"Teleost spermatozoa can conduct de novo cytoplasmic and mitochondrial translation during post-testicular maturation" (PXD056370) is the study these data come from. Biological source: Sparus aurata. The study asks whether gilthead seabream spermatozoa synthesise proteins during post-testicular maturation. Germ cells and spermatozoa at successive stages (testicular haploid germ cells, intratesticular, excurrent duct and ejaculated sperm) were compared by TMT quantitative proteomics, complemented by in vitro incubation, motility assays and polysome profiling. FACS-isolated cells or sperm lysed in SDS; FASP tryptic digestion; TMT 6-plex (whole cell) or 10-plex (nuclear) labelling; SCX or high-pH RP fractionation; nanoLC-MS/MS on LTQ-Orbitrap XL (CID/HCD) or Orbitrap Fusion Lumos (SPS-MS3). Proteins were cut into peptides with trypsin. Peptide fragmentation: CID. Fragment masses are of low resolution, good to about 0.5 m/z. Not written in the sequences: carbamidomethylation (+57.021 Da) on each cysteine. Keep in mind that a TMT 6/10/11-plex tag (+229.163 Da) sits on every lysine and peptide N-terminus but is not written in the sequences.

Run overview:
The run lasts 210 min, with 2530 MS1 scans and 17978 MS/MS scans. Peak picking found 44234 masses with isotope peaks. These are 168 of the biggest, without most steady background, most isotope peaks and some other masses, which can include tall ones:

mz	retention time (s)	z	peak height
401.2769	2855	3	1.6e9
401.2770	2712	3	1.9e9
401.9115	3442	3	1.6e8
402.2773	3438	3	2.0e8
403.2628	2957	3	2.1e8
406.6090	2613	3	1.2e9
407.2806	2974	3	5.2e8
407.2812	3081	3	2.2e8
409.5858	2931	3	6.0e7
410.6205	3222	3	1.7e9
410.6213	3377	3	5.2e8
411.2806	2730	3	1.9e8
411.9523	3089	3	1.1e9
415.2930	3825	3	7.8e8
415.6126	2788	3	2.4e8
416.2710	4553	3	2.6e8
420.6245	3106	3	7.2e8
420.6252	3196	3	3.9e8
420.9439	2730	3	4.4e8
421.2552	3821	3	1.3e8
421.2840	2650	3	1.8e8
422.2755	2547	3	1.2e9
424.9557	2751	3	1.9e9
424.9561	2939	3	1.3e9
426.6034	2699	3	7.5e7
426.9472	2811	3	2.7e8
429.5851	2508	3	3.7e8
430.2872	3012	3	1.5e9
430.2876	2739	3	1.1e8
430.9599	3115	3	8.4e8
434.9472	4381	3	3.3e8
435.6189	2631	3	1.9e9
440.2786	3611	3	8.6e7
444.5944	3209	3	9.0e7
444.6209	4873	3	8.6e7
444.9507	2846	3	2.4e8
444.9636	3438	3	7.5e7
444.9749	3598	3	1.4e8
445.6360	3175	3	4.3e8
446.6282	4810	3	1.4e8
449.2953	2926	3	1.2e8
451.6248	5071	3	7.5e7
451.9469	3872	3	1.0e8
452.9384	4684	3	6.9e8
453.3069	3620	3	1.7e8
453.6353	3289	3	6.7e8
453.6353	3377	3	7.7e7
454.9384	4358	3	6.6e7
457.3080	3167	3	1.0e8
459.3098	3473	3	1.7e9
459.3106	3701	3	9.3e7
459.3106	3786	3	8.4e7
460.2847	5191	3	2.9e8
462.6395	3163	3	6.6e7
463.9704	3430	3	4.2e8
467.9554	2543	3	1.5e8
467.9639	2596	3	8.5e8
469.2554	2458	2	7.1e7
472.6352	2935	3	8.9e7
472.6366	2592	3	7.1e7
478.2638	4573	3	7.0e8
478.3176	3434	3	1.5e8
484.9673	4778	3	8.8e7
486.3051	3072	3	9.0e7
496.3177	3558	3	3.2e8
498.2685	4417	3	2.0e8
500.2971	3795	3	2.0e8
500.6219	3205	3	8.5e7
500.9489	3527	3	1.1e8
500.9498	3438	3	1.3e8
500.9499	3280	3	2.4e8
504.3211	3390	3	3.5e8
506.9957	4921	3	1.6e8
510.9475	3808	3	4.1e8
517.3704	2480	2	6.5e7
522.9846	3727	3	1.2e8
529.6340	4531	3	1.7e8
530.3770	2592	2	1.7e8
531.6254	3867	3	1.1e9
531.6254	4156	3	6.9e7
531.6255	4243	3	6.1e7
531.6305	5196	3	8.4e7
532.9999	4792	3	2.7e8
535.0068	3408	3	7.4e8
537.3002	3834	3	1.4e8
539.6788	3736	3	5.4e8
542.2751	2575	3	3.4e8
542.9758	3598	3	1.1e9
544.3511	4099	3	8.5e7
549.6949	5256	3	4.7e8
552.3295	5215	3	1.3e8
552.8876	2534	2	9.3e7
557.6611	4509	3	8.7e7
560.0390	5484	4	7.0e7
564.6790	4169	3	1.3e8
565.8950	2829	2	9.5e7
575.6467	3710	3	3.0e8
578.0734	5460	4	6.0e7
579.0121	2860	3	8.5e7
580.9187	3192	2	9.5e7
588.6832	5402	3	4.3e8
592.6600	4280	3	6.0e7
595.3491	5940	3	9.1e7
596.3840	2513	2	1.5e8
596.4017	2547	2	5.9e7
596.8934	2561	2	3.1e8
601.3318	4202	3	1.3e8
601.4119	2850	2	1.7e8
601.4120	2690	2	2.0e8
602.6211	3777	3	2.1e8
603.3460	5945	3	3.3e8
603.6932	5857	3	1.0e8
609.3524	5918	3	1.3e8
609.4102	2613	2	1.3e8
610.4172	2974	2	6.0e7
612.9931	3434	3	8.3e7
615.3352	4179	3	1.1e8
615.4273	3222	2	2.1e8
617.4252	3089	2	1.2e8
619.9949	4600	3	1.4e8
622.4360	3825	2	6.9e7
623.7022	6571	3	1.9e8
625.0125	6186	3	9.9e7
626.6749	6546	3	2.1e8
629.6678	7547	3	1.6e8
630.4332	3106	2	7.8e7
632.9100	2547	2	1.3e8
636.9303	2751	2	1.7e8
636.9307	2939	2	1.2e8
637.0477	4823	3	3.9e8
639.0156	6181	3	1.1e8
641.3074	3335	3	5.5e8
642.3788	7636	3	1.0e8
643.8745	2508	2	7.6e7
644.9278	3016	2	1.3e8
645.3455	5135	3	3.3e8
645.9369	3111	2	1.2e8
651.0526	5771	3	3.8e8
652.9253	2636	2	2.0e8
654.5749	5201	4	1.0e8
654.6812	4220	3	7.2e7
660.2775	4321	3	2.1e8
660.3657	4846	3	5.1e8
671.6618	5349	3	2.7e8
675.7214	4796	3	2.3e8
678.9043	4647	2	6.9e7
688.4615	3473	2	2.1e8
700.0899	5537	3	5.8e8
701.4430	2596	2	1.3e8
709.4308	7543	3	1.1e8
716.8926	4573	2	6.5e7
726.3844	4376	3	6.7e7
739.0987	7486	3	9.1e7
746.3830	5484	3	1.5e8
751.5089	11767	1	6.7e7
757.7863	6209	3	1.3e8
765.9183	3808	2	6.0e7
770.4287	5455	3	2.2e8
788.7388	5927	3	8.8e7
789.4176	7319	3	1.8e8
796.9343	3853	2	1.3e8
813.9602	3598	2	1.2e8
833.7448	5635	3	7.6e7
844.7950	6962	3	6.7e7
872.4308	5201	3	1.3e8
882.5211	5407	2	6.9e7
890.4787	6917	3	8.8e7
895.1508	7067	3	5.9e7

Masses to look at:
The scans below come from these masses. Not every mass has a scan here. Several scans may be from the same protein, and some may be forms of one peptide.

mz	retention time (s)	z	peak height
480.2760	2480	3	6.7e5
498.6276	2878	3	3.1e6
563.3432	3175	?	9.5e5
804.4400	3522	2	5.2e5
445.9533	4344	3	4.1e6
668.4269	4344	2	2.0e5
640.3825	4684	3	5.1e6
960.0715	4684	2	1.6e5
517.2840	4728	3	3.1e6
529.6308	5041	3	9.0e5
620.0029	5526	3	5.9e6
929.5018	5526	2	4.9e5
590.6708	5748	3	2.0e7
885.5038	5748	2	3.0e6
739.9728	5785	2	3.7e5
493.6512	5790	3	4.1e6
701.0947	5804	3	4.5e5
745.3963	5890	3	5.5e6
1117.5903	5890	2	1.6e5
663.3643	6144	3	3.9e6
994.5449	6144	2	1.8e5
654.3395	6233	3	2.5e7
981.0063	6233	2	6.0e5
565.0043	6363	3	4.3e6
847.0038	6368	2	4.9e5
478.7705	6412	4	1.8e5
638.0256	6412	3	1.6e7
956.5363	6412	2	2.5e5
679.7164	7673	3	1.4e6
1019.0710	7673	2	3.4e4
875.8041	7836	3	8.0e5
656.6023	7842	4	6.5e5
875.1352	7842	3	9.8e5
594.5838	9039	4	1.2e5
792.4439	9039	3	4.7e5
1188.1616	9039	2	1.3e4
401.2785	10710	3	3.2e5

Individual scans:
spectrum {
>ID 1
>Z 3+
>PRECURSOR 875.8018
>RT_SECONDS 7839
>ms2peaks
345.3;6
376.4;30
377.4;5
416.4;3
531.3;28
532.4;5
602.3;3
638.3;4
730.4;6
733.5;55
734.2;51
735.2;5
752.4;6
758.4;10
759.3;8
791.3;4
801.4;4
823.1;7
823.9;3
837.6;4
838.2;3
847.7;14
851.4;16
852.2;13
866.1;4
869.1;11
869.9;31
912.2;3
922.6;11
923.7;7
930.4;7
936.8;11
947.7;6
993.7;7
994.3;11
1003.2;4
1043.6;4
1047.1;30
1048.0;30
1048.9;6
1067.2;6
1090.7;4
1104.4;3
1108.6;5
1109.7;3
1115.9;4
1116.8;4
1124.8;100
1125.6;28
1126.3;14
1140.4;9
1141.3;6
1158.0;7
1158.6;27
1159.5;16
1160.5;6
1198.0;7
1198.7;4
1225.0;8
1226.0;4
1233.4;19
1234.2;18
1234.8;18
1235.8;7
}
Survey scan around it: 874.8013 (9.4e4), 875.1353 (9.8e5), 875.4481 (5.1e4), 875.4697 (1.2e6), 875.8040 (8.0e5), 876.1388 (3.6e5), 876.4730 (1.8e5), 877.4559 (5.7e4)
Fragment annotation: 345.3 b1, 376.4 y1, 377.4 y1 isotope, 416.4 b2, 531.3 b3, 532.4 b3 isotope, 602.3 b4, 638.3 y3, 730.4 b5, 733.5 y8++, 752.4 y4, 758.4 b10++, 791.3 y9++, 801.4 b6, 847.7 y10++, 851.4 b11++, 912.2 y11++, 922.6 y6, 923.7 y6 isotope, 930.4 b7, 936.8 b13++, 947.7 y12++, 993.7 b14++, 1043.6 b8, 1047.1 y14++, 1067.2 b15++, 1090.7 y7-H2O, 1108.6 y7, 1109.7 y7 isotope, 1124.8 b16++, 1140.4 y16++, 1158.6 b9, 1159.5 b9 isotope
Call: DADAQAELDKWGLNFDK via the M+2 peak
P(correct): 0.99
From: Piwi-like RNA-mediated gene silencing 1 (PIWIL1, A0A671U9G1)

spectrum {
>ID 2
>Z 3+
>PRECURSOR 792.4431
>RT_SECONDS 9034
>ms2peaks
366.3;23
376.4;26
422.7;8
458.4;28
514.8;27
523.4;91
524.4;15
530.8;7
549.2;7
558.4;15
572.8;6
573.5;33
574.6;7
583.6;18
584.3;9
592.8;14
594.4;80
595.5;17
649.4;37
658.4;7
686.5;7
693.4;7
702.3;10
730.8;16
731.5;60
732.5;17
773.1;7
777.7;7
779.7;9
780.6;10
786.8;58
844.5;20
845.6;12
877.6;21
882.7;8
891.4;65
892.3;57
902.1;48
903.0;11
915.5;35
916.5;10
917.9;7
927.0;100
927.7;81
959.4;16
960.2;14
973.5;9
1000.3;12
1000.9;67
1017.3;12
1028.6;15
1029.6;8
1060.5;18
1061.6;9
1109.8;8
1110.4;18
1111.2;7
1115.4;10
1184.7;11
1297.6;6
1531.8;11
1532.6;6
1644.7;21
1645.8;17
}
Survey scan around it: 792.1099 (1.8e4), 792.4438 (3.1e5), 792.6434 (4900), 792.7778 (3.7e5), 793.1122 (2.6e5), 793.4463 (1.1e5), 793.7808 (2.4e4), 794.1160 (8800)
Fragment annotation: 366.3 y4++, 376.4 y1, 458.4 b2, 514.8 b8++, 523.4 y2, 524.4 y2 isotope, 558.4 b9++, 573.5 b3, 574.6 b3 isotope, 592.8 b10-H2O++, 594.4 y3, 595.5 y3 isotope, 649.4 b11-H2O++, 686.5 b4, 702.3 b12++, 730.8 y11++, 731.5 y4, 732.5 y4 isotope, 786.8 parent-H2O+++, 844.5 y5 or b6, 882.7 b15-H2O++, 891.4 b15++, 902.1 y15++, 915.5 b7, 916.5 b7 isotope, 927.0 b16++, 973.5 y6, 1000.9 b17++, 1017.3 y17++, 1028.6 b8, 1029.6 b8 isotope, 1060.5 y7, 1061.6 y7 isotope, 1184.7 b10-H2O, 1531.8 b13 or y12, 1644.7 b14, 1645.8 b14 isotope
Call: IDDLTGALSSLSELHAFK
P(correct): 0.99
From: Alpha-2 globin (Q19LH2)

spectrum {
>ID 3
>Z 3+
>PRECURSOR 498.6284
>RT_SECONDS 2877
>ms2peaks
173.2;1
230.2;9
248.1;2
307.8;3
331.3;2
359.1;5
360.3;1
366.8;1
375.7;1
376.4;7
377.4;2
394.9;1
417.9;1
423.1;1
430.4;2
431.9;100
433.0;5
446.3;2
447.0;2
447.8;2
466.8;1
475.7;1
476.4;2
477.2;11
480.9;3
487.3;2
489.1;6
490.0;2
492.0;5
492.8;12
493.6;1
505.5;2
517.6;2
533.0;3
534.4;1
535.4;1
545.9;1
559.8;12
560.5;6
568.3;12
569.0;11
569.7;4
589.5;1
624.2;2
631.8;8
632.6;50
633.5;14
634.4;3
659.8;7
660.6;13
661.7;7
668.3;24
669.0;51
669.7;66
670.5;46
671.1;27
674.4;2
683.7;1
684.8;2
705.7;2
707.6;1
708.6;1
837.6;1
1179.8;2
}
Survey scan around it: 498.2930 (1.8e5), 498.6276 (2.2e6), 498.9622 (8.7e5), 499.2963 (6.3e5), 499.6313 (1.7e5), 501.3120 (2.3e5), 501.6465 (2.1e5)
Fragment annotation: 307.8 b4-H2O++, 359.1 b1, 376.4 y1, 377.4 y1 isotope, 430.4 b2, 431.9 y3++, 487.3 y2-H2O, 492.8 parent-H2O+++, 533.0 y5++, 568.3 y6++, 632.6 b4, 633.5 b4 isotope
Call: EASDKEK
P(correct): 0.90
From: 1-phosphatidylinositol-5-phosphate 4-kinase (PIP4K2B, A0A671TLD4)

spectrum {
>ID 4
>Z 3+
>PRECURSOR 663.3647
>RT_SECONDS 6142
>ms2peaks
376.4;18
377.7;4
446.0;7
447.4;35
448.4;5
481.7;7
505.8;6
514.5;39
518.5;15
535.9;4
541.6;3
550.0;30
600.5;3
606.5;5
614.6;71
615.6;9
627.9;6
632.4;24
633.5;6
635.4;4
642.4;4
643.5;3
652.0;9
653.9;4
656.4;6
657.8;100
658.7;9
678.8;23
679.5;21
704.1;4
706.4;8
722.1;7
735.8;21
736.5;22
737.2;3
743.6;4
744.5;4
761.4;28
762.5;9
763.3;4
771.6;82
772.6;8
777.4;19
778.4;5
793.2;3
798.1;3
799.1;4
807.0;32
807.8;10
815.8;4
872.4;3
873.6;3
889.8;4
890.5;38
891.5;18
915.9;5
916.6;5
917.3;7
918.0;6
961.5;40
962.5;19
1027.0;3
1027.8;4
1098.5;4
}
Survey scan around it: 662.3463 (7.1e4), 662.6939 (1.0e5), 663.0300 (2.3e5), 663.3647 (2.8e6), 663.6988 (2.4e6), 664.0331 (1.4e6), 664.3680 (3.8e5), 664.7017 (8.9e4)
Fragment annotation: 376.4 y1, 447.4 y2, 448.4 y2 isotope, 514.5 y7++, 518.5 y3, 550.0 y8++ or b8++, 606.5 y9++, 614.6 b9++, 632.4 y4, 633.5 y4 isotope, 635.4 b3, 678.8 b10++, 706.4 b4, 735.8 b11++, 761.4 y5, 762.5 y5 isotope, 771.6 b12++, 777.4 b5, 778.4 b5 isotope, 807.0 b13++, 890.5 y6 or b6, 961.5 b7, 962.5 b7 isotope
Call: EYLAALAHEENAAK
P(correct): 0.99
From: Sperm flagellar 2 (spef2, A0A671UDH7)

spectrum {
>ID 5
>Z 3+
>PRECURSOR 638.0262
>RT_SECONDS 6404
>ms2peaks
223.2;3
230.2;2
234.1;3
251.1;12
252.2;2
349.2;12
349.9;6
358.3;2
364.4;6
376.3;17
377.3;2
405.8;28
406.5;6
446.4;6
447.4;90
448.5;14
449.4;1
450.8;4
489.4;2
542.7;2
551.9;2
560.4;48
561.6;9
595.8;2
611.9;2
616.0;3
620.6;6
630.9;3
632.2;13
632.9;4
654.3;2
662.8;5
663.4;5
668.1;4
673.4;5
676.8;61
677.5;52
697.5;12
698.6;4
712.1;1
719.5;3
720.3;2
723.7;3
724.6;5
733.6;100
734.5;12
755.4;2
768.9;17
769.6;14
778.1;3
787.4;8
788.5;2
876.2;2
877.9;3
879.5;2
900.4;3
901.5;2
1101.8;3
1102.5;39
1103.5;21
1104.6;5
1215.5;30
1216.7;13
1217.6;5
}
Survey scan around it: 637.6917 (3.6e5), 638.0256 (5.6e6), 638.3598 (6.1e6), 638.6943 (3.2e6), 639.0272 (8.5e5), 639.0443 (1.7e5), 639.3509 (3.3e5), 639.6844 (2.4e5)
Fragment annotation: 349.2 y4++, 376.3 y1, 377.3 y1 isotope, 405.8 y5++, 447.4 y2, 448.5 y2 isotope, 542.7 b7-H2O++, 551.9 b7++, 560.4 y3, 561.6 y3 isotope, 620.6 y9++, 632.2 parent-H2O+++, 673.4 b3, 676.8 b9++, 697.5 y4, 698.6 y4 isotope, 733.6 b10++, 768.9 b11++ or y11-H2O++, 778.1 y11++, 787.4 b4, 788.5 b4 isotope, 900.4 b5, 901.5 b5 isotope, 1102.5 b7, 1103.5 b7 isotope
Call: QWENISDIHIAK
P(correct): 0.99
From: Tektin (tekt1, A0A671Y4Y0)

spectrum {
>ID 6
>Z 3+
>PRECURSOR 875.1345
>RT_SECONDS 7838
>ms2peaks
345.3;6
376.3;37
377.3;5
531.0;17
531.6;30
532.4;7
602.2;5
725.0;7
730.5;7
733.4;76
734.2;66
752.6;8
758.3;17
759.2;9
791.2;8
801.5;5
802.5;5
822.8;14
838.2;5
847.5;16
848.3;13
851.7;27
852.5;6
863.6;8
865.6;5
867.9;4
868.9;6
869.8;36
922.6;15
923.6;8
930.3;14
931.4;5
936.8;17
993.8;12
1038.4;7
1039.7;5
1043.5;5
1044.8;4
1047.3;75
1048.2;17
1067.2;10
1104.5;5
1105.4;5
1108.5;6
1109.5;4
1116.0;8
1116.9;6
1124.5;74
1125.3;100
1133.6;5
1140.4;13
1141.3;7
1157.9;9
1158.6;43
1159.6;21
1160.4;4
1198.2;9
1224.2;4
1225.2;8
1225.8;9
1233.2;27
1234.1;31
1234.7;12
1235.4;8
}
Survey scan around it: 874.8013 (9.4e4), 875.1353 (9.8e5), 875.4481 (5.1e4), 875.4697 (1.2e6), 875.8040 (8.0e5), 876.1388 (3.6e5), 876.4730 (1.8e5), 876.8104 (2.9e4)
Fragment annotation: 345.3 b1, 376.3 y1, 377.3 y1 isotope, 602.2 b4, 730.5 b5, 733.4 y8++, 752.6 y4, 758.3 b10++, 791.2 y9++, 801.5 b6, 847.5 y10++ or y5-H2O, 851.7 b11++, 865.6 y5, 922.6 y6, 923.6 y6 isotope, 930.3 b7, 931.4 b7 isotope, 936.8 b13++, 993.8 b14++, 1043.5 b8, 1047.3 y14++, 1067.2 b15++, 1108.5 y7, 1109.5 y7 isotope, 1124.5 b16++, 1140.4 y16++, 1158.6 b9, 1159.6 b9 isotope
Call: DADAQAELDKWGLNFDK
P(correct): 0.99
From: Piwi-like RNA-mediated gene silencing 1 (PIWIL1, A0A671U9G1)

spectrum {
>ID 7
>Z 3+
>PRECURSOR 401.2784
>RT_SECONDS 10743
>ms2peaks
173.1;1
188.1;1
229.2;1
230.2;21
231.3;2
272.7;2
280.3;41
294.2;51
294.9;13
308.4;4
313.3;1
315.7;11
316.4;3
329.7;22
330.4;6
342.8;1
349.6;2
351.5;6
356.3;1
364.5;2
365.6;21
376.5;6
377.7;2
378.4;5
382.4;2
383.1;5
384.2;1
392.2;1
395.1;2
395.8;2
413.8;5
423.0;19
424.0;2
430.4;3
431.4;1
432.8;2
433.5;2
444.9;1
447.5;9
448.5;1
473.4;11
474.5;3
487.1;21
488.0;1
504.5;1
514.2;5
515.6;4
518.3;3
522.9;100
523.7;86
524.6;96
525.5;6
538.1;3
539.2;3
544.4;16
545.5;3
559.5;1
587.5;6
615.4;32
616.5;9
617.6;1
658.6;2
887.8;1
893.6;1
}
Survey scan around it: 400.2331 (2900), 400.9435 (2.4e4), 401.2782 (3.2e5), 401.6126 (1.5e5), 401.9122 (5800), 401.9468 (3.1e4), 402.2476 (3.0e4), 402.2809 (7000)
Fragment annotation: no ion series assigned
Call: unknown

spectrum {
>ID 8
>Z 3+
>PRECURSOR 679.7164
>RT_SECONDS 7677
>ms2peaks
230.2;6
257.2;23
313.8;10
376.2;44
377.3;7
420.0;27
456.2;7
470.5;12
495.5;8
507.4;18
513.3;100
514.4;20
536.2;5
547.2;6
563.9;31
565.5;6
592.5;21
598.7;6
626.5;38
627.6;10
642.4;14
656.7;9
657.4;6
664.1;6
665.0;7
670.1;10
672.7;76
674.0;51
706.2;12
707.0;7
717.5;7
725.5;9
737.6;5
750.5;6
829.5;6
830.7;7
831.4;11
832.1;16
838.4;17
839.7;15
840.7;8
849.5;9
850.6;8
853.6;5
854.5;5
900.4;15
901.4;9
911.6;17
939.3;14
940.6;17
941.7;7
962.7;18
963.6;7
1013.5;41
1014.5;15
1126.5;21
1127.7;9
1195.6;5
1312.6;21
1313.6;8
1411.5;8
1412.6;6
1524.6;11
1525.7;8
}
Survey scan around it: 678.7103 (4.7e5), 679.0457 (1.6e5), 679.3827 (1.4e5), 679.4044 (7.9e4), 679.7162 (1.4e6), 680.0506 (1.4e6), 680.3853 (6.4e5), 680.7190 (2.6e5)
Fragment annotation: 257.2 y2++, 313.8 y3++, 376.2 y1, 377.3 y1 isotope, 456.2 y6++, 507.4 b7++, 513.3 y2, 514.4 y2 isotope, 547.2 b3-H2O, 563.9 b8++, 565.5 b3, 592.5 b9++, 626.5 y3, 627.6 y3 isotope, 642.4 y9-NH3++ or y9-H2O++, 656.7 b10++, 674.0 parent-H2O+++, 706.2 b11++, 725.5 y4, 831.4 b13++, 854.5 y5, 900.4 b6, 901.4 b6 isotope, 911.6 y6, 1013.5 b7, 1014.5 b7 isotope, 1126.5 b8, 1127.7 b8 isotope, 1312.6 b10, 1313.6 b10 isotope, 1524.6 b12, 1525.7 b12 isotope
Call: TFSN[Deamidated]GYLIGEVLHK
P(correct): 0.95
From: Sperm flagellar 2 (spef2, A0A671UDH7)

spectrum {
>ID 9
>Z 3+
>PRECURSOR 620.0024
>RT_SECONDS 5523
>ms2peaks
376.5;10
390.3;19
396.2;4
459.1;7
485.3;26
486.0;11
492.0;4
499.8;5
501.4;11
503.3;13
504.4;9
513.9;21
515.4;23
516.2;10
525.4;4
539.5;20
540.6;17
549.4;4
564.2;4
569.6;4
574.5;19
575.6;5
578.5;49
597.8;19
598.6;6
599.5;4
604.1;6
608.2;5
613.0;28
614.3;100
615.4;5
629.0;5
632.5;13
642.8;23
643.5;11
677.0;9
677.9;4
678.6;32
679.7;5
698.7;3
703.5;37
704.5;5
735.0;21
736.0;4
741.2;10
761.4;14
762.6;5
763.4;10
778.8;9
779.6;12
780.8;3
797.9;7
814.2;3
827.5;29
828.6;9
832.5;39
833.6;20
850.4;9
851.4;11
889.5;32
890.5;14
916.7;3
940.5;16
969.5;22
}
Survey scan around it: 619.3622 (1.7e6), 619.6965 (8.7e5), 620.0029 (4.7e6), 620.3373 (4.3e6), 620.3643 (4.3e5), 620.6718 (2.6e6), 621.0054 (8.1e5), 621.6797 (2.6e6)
Fragment annotation: 390.3 y4, 485.3 y9++ or y5-H2O, 501.4 b3, 503.3 y5, 513.9 b7++, 549.4 y10++, 574.5 y6, 575.6 y6 isotope, 578.5 b8++, 642.8 b9++, 678.6 b10++, 703.5 y7, 704.5 y7 isotope, 735.0 b11++, 761.4 b5, 762.6 b5 isotope, 763.4 b12++, 832.5 y8, 833.6 y8 isotope, 889.5 b6, 890.5 b6 isotope, 969.5 y9
Call: SALLFQHEEALGSAR
P(correct): 0.99
From: Piwi-like RNA-mediated gene silencing 1 (PIWIL1, A0A671U9G1)

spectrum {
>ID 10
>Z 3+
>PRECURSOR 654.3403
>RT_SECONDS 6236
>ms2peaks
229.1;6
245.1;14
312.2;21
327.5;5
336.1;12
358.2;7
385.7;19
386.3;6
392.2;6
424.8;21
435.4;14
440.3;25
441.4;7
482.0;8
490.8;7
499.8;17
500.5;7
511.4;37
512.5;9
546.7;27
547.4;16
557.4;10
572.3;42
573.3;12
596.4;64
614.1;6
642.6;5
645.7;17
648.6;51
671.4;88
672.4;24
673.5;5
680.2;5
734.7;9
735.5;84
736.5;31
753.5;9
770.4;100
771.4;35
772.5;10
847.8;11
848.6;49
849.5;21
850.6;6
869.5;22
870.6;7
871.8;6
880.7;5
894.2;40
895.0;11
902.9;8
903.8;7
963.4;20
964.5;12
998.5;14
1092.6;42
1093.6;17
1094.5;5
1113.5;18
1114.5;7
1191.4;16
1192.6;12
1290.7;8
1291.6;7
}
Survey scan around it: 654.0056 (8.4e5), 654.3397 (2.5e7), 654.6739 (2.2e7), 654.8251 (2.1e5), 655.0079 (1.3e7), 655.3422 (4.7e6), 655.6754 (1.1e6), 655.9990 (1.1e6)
Fragment annotation: 312.2 y2, 385.7 y6++, 435.4 y7++, 440.3 y3, 441.4 y3 isotope, 490.8 y8-H2O++, 499.8 y8++, 511.4 y4, 512.5 y4 isotope, 546.7 b8++, 557.4 y9++, 572.3 b4, 573.3 b4 isotope, 596.4 b9++, 614.1 y10++, 645.7 b10++, 648.6 parent-H2O+++, 671.4 y5, 672.4 y5 isotope, 735.5 b5, 736.5 b5 isotope, 753.5 y6-NH3, 770.4 y6, 771.4 y6 isotope, 848.6 b6, 849.5 b6 isotope, 869.5 y7, 870.6 y7 isotope, 894.2 b14++, 963.4 b7, 964.5 b7 isotope, 998.5 y8, 1092.6 b8, 1093.6 b8 isotope, 1113.5 y9, 1114.5 y9 isotope, 1290.7 b10, 1291.6 b10 isotope
Call: ASALYIDEVVCAQHR
P(correct): 0.99
From: Tektin (tekt1, A0A671Y4Y0)

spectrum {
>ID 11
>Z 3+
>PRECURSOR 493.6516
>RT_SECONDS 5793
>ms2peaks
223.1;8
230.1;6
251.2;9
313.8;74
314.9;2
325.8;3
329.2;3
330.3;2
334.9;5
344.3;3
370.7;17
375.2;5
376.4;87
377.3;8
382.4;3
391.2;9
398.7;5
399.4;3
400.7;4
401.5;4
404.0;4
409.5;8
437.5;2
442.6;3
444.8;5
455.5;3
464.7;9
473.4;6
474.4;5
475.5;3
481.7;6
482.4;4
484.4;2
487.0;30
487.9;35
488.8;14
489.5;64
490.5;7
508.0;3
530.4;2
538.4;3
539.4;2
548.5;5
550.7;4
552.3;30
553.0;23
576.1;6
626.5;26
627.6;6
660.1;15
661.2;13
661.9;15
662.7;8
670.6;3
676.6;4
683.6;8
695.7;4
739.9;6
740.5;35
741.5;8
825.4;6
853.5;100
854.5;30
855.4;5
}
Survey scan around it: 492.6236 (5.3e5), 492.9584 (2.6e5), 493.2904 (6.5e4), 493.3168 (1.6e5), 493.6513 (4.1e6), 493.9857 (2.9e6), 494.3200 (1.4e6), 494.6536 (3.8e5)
Fragment annotation: 313.8 y3++, 370.7 b6++ or y4++, 376.4 y1, 377.3 y1 isotope, 473.4 b3, 487.0 b8-H2O++, 487.9 parent-H2O+++, 489.5 y2, 490.5 y2 isotope, 552.3 b9++ or b4-H2O, 576.1 y9++, 626.5 y3, 627.6 y3 isotope, 683.6 b5, 740.5 b6, 741.5 b6 isotope, 853.5 b7, 854.5 b7 isotope
Call: VSGPLGIHIK
P(correct): 0.99
From: Piwi-like RNA-mediated gene silencing 1 (PIWIL1, A0A671U9G1)

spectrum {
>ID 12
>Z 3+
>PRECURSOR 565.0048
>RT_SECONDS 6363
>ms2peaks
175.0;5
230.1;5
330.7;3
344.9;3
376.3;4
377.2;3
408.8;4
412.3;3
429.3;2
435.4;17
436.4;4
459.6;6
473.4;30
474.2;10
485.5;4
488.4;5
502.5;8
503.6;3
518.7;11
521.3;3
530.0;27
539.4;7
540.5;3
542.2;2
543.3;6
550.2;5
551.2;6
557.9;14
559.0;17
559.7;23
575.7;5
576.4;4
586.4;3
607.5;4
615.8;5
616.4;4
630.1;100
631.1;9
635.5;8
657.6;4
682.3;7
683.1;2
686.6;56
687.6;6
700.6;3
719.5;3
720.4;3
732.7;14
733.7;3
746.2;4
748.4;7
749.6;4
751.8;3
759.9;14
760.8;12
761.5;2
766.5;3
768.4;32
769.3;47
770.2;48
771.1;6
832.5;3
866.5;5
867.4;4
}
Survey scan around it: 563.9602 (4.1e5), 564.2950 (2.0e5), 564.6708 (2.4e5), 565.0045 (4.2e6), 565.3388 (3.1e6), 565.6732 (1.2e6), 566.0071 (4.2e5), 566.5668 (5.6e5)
Fragment annotation: 435.4 y3, 436.4 y3 isotope, 473.4 b4++, 530.0 b5++, 630.1 b7++, 635.5 y5, 686.6 b8++, 748.4 y6, 749.6 y6 isotope, 759.9 b9++
Call: TKQEIAEIFR
P(correct): 0.99
From: EF-hand domain family, member B (EFHB, A0A671WFA6)

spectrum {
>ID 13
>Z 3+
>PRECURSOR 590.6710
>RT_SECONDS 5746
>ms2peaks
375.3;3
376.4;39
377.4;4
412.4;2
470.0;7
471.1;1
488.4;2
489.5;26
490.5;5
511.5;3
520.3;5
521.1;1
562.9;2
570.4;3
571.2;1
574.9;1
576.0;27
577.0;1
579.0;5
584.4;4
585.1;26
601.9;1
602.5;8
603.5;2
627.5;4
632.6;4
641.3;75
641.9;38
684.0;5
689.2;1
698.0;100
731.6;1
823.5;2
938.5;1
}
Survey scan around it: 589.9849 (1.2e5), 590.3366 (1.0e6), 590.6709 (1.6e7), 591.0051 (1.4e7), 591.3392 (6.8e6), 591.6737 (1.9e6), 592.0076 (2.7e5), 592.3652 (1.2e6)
Fragment annotation: 376.4 y1, 377.4 y1 isotope, 412.4 b5++, 470.0 b6++, 489.5 y2, 490.5 y2 isotope, 511.5 b7-H2O++, 520.3 b7++, 576.0 b8-H2O++, 602.5 y3, 603.5 y3 isotope, 632.6 b9-H2O++, 641.3 b9++, 698.0 b10++, 823.5 b5
Call: LHDEVDTELLK
P(correct): 0.99
From: Tektin (tekt1, A0A671Y4Y0)

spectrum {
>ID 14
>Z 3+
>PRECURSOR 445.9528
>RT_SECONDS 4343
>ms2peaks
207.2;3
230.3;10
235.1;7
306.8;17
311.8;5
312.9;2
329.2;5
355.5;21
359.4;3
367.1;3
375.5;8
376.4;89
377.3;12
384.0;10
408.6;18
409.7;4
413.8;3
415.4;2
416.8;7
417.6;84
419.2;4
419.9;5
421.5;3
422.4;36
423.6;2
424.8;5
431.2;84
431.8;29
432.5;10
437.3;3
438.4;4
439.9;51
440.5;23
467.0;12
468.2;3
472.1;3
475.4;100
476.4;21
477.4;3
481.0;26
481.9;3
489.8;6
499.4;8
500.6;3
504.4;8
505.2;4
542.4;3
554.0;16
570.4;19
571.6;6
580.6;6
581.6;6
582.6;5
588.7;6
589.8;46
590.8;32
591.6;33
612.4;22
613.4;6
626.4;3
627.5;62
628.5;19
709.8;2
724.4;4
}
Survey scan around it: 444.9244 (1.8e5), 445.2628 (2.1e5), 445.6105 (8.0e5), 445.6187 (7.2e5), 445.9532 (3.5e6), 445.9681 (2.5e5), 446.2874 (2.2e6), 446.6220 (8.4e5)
Fragment annotation: 306.8 y3++, 329.2 b1, 355.5 y4++, 376.4 y1, 377.3 y1 isotope, 384.0 y5++, 422.4 b7-H2O++, 431.2 b7++, 475.4 y2, 476.4 y2 isotope, 481.0 b8++, 499.4 b3, 500.6 b3 isotope, 504.4 y8++, 570.4 b4, 571.6 b4 isotope, 612.4 y3, 613.4 y3 isotope, 627.5 b5, 628.5 b5 isotope, 724.4 b6
Call: VLGAGPHVK
P(correct): 0.99
From: Ubiquinol-cytochrome c reductase core protein 2a (LOC115576375, A0A671XZB4)

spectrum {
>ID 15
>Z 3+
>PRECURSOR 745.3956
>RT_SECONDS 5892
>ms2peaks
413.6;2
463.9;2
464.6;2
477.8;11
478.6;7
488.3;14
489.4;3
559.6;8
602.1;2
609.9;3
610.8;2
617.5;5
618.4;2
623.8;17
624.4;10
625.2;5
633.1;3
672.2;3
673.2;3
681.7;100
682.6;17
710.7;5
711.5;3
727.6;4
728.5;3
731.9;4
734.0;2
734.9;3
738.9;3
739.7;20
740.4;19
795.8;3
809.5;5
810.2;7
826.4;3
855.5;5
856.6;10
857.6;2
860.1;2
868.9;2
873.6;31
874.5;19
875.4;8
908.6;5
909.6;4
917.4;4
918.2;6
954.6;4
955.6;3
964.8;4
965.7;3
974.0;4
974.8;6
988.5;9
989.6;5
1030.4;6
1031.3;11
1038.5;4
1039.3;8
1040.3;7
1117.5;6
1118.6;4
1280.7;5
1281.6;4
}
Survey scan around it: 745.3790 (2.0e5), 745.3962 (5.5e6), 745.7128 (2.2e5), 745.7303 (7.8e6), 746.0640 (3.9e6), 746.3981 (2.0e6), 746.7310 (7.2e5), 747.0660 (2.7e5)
Fragment annotation: 477.8 b6++, 488.3 y4, 489.4 y4 isotope, 559.6 y9++ or b7++, 617.5 y5, 618.4 y5 isotope, 623.8 b8++, 681.7 b9++, 739.7 parent-H2O+++, 826.4 b5, 855.5 y7-H2O, 873.6 y7 or b12++, 917.4 b13++, 954.6 b6, 955.6 b6 isotope, 974.0 b14++, 988.5 y8, 989.6 y8 isotope, 1280.7 y10, 1281.6 y10 isotope
Call: RPIMVQYEDQQESLLR
P(correct): 0.99
From: Piwi-like RNA-mediated gene silencing 1 (PIWIL1, A0A671U9G1)

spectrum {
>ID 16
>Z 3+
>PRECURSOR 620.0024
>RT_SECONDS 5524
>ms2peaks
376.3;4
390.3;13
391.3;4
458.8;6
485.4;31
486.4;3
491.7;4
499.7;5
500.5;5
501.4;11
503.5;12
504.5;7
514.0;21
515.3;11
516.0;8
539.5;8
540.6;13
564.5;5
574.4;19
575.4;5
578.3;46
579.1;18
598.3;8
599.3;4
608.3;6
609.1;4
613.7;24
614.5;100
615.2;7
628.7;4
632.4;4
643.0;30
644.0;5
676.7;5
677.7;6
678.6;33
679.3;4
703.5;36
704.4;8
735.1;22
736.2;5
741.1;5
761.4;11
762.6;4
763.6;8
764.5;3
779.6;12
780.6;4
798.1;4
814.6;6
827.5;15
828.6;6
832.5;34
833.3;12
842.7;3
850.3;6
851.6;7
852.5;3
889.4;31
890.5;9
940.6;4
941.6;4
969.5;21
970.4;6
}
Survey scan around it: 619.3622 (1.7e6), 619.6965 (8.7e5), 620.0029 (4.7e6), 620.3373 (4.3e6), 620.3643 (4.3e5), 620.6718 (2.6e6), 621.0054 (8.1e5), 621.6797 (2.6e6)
The same precursor as scan 9 and at about the same time. The peaks in common include scan 9's b10++, b11++, y4, y5, y6, y7, y8 and y9.
Fragment annotation: 390.3 y4, 391.3 y4 isotope, 485.4 y9++, 501.4 b3, 503.5 y5, 514.0 b7++, 574.4 y6, 575.4 y6 isotope, 578.3 b8++, 614.5 b4, 643.0 b9++, 678.6 b10++, 703.5 y7, 704.4 y7 isotope, 735.1 b11++, 761.4 b5, 762.6 b5 isotope, 832.5 y8, 833.3 y8 isotope, 969.5 y9, 970.4 y9 isotope
Call: SALLFQHEEALGSAR
P(correct): 0.99
From: Piwi-like RNA-mediated gene silencing 1 (PIWIL1, A0A671U9G1)

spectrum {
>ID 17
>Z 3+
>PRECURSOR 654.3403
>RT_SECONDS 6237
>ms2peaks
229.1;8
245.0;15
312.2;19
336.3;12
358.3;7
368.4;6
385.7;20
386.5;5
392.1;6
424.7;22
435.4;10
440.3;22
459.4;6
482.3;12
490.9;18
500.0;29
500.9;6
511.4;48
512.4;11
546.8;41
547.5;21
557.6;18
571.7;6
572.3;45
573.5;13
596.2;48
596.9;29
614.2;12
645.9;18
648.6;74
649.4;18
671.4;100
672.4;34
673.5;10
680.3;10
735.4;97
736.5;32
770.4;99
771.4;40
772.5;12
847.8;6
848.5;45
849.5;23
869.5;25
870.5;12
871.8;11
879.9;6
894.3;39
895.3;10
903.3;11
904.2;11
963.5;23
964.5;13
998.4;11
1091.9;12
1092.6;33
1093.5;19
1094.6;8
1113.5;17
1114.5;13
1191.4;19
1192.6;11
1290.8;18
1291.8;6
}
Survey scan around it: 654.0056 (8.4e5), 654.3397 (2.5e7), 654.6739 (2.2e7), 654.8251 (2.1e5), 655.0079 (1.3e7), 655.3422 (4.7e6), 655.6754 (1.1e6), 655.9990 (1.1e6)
The same precursor as scan 10 and at about the same time. The peaks in common include that scan's y6++, y7, y7++, y8, y8++, y9, y9++ and y10++.
Fragment annotation: 312.2 y2, 336.3 y5++, 368.4 b5++, 385.7 y6++, 435.4 y7++, 440.3 y3, 459.4 b3, 482.3 b7++, 490.9 y8-H2O++, 500.0 y8++, 511.4 y4, 512.4 y4 isotope, 546.8 b8++, 557.6 y9++, 572.3 b4, 573.5 b4 isotope, 596.2 b9++, 614.2 y10++, 645.9 b10++, 648.6 parent-H2O+++, 671.4 y5, 672.4 y5 isotope, 735.4 b5, 736.5 b5 isotope, 770.4 y6, 771.4 y6 isotope, 848.5 b6, 849.5 b6 isotope, 869.5 y7, 870.5 y7 isotope, 894.3 b14++, 963.5 b7, 964.5 b7 isotope, 998.4 y8, 1092.6 b8, 1093.5 b8 isotope, 1113.5 y9, 1114.5 y9 isotope, 1290.8 b10, 1291.8 b10 isotope
Call: ASALYIDEVVCAQHR
P(correct): 0.99
From: Tektin (tekt1, A0A671Y4Y0)

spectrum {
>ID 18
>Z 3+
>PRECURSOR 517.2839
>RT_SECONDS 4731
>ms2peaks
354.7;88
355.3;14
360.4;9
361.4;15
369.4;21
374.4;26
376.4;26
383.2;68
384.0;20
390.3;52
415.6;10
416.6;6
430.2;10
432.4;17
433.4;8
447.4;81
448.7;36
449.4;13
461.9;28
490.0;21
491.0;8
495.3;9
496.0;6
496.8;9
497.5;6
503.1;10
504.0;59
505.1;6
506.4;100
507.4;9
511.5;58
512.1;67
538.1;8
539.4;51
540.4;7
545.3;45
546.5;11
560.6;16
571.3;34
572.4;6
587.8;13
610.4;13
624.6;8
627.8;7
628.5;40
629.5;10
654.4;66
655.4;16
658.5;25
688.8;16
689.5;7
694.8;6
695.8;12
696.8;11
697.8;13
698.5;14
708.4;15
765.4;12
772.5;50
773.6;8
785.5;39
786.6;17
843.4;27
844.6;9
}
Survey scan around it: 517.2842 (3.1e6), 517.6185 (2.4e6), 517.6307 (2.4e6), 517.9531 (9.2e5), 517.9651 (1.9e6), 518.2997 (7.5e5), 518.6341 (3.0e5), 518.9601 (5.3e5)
Fragment annotation: 374.4 b5-H2O++ or y7+++, 376.4 y1, 383.2 b5++, 448.7 b6++, 461.9 y5++, 506.4 b7++, 511.5 parent-H2O+++, 539.4 y2, 540.4 y2 isotope, 587.8 b8++, 610.4 b4-H2O, 628.5 b4, 629.5 b4 isotope, 654.4 y3, 655.4 y3 isotope, 785.5 y4, 786.6 y4 isotope
Call: SIPTHMDYK
P(correct): 0.99
From: Signal peptidase complex subunit 1 (SPCS1, A0A671W143)

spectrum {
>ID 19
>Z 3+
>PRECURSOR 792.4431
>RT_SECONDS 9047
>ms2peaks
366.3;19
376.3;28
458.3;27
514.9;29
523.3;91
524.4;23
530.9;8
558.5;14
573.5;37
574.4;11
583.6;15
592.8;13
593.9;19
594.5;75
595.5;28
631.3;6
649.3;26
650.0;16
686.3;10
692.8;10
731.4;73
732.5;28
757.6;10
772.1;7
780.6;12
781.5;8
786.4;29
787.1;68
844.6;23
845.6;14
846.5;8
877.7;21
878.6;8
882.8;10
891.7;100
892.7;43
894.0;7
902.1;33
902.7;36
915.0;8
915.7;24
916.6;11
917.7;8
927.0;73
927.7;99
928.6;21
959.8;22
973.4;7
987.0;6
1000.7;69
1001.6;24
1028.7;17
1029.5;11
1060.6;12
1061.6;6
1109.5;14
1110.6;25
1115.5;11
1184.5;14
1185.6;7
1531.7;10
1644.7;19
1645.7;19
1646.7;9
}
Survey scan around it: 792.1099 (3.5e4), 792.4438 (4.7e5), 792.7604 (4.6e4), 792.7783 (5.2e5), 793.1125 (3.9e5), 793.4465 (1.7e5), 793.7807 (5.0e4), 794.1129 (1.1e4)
Same precursor as scan 2 and at about the same time. The peaks in common include scan 2's y1, y2, y3, y4, y4++, y6, y7 and y15++.
Fragment annotation: 366.3 y4++, 376.3 y1, 458.3 b2, 523.3 y2, 524.4 y2 isotope, 558.5 b9++, 573.5 b3, 574.4 b3 isotope, 592.8 b10-H2O++, 594.5 y3, 595.5 y3 isotope, 631.3 y9++, 686.3 b4, 731.4 y4, 732.5 y4 isotope, 757.6 b13-H2O++ or y12-H2O++, 844.6 y5 or b6, 882.8 b15-H2O++, 891.7 b15++, 902.1 y15++, 915.7 b7, 916.6 b7 isotope, 927.0 b16++, 959.8 y16++, 973.4 y6, 1000.7 b17++, 1028.7 b8, 1029.5 b8 isotope, 1060.6 y7, 1061.6 y7 isotope, 1115.5 b9, 1531.7 b13 or y12
Call: IDDLTGALSSLSELHAFK
P(correct): 0.99
From: Alpha-2 globin (Q19LH2)

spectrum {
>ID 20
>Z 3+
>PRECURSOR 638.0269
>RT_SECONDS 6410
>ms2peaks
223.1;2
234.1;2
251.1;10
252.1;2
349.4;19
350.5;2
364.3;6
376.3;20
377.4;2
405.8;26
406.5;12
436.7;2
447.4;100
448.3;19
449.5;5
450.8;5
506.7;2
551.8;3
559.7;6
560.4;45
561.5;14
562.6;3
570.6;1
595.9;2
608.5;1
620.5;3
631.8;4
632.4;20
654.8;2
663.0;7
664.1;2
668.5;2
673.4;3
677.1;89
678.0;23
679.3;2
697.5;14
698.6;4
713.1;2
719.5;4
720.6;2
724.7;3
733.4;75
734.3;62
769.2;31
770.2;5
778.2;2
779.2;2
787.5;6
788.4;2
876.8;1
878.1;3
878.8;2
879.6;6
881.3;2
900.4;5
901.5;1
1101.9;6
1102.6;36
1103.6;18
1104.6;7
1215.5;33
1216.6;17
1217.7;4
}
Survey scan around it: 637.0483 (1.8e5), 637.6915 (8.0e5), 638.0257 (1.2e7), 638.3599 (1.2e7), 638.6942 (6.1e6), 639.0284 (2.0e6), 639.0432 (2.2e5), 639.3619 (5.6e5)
The same precursor as scan 5 and at about the same time. Shared peaks include scan 5's b10++, y1, y2, y3, y4, y4++, y5++ and y9++.
Fragment annotation: 349.4 y4++, 376.3 y1, 377.4 y1 isotope, 405.8 y5++, 447.4 y2, 448.3 y2 isotope, 551.8 b7++, 560.4 y3, 561.5 y3 isotope, 620.5 y9++, 632.4 parent-H2O+++, 673.4 b3, 677.1 b9++, 697.5 y4, 698.6 y4 isotope, 733.4 b10++, 769.2 b11++, 787.5 b4, 788.4 b4 isotope, 900.4 b5, 901.5 b5 isotope, 1102.6 b7, 1103.6 b7 isotope, 1215.5 b8, 1216.6 b8 isotope
Call: QWENISDIHIAK
P(correct): 0.99
From: Tektin (tekt1, A0A671Y4Y0)

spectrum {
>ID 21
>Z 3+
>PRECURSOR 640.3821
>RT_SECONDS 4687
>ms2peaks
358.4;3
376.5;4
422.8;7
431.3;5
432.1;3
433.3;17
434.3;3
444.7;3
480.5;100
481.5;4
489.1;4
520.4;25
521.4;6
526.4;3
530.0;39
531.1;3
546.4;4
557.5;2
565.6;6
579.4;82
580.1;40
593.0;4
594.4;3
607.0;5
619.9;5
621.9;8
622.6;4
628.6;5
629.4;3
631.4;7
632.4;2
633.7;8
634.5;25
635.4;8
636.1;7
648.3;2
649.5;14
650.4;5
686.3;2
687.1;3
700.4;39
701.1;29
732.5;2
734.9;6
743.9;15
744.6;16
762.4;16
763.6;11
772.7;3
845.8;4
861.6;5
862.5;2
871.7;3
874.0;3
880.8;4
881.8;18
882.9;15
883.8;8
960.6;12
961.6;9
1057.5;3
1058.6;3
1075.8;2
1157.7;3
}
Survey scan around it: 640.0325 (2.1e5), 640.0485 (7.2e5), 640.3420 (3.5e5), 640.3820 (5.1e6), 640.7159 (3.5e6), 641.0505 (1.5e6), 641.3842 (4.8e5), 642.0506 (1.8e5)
Fragment annotation: 431.3 y6++, 433.3 y2, 434.3 y2 isotope, 480.5 b4++, 520.4 y3, 521.4 y3 isotope, 530.0 b5++, 579.4 b6++, 631.4 y4-H2O, 634.5 parent-H2O+++, 636.1 b7++, 649.5 y4, 650.4 y4 isotope, 700.4 b8++, 743.9 b9++, 762.4 y5, 861.6 y6, 862.5 y6 isotope, 960.6 y7, 961.6 y7 isotope, 1075.8 y8, 1157.7 b6
Call: KQEDVVLESGK
P(correct): 0.99
From: Sperm flagellar 2 (spef2, A0A671UDH7)

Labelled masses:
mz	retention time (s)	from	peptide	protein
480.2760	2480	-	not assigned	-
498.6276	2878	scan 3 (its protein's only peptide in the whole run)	EASDKEK	PIP4K2B (rests on one peptide)
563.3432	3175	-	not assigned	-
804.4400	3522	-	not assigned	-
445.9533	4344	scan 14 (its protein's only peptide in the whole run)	VLGAGPHVK	Ubiquinol-cytochrome c reductase core protein 2a (A0A671XZB4) (rests on one peptide)
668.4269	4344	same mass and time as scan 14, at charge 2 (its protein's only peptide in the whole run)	VLGAGPHVK	Ubiquinol-cytochrome c reductase core protein 2a (A0A671XZB4) (rests on one peptide)
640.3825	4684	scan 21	KQEDVVLESGK	spef2
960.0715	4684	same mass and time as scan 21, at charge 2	KQEDVVLESGK	spef2
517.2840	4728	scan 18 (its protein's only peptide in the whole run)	SIPTHMDYK	SPCS1 (rests on one peptide)
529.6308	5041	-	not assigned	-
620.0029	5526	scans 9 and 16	SALLFQHEEALGSAR	PIWIL1
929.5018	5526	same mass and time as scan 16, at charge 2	SALLFQHEEALGSAR	PIWIL1
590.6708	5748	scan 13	LHDEVDTELLK	tekt1
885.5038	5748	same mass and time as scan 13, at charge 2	LHDEVDTELLK	tekt1
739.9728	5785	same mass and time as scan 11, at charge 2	VSGPLGIHIK	PIWIL1
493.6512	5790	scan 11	VSGPLGIHIK	PIWIL1
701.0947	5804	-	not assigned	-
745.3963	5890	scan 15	RPIMVQYEDQQESLLR	PIWIL1
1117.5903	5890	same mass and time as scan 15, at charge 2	RPIMVQYEDQQESLLR	PIWIL1
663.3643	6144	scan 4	EYLAALAHEENAAK	spef2
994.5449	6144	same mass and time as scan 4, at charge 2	EYLAALAHEENAAK	spef2
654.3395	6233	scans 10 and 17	ASALYIDEVVCAQHR	tekt1
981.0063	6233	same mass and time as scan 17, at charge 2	ASALYIDEVVCAQHR	tekt1
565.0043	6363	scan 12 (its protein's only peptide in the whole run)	TKQEIAEIFR	EFHB (rests on one peptide)
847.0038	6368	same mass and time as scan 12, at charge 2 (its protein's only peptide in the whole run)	TKQEIAEIFR	EFHB (rests on one peptide)
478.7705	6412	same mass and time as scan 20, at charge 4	QWENISDIHIAK	tekt1
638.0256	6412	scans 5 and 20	QWENISDIHIAK	tekt1
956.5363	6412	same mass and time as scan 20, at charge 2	QWENISDIHIAK	tekt1
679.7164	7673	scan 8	TFSN[Deamidated]GYLIGEVLHK	spef2
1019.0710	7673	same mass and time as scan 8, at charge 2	TFSN[Deamidated]GYLIGEVLHK	spef2
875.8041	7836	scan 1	DADAQAELDKWGLNFDK via the M+2 peak	PIWIL1
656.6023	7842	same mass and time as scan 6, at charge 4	DADAQAELDKWGLNFDK	PIWIL1
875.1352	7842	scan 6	DADAQAELDKWGLNFDK	PIWIL1
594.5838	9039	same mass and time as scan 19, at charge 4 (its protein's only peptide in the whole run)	IDDLTGALSSLSELHAFK	Alpha-2 globin (Q19LH2) (rests on one peptide)
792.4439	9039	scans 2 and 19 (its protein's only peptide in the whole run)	IDDLTGALSSLSELHAFK	Alpha-2 globin (Q19LH2) (rests on one peptide)
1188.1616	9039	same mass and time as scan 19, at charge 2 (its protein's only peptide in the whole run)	IDDLTGALSSLSELHAFK	Alpha-2 globin (Q19LH2) (rests on one peptide)
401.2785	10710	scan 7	not assigned	-

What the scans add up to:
- Scans 1, 6, 9, 11, 15 and 16: 4 peptides of Piwi-like RNA-mediated gene silencing 1 (PIWIL1, A0A671U9G1). These scans cover residues 142-156, 425-441 and 512-537 of its 855 residues.
- Scans 4, 8 and 21: 3 peptides of Sperm flagellar 2 (spef2, A0A671UDH7). These scans cover residues 27-40, 820-830 and 1223-1236 of its 1672 residues.
- Scans 5, 10, 13, 17 and 20: 3 peptides of Tektin (tekt1, A0A671Y4Y0). These scans cover residues 120-130, 210-221 and 374-388 of its 396 residues.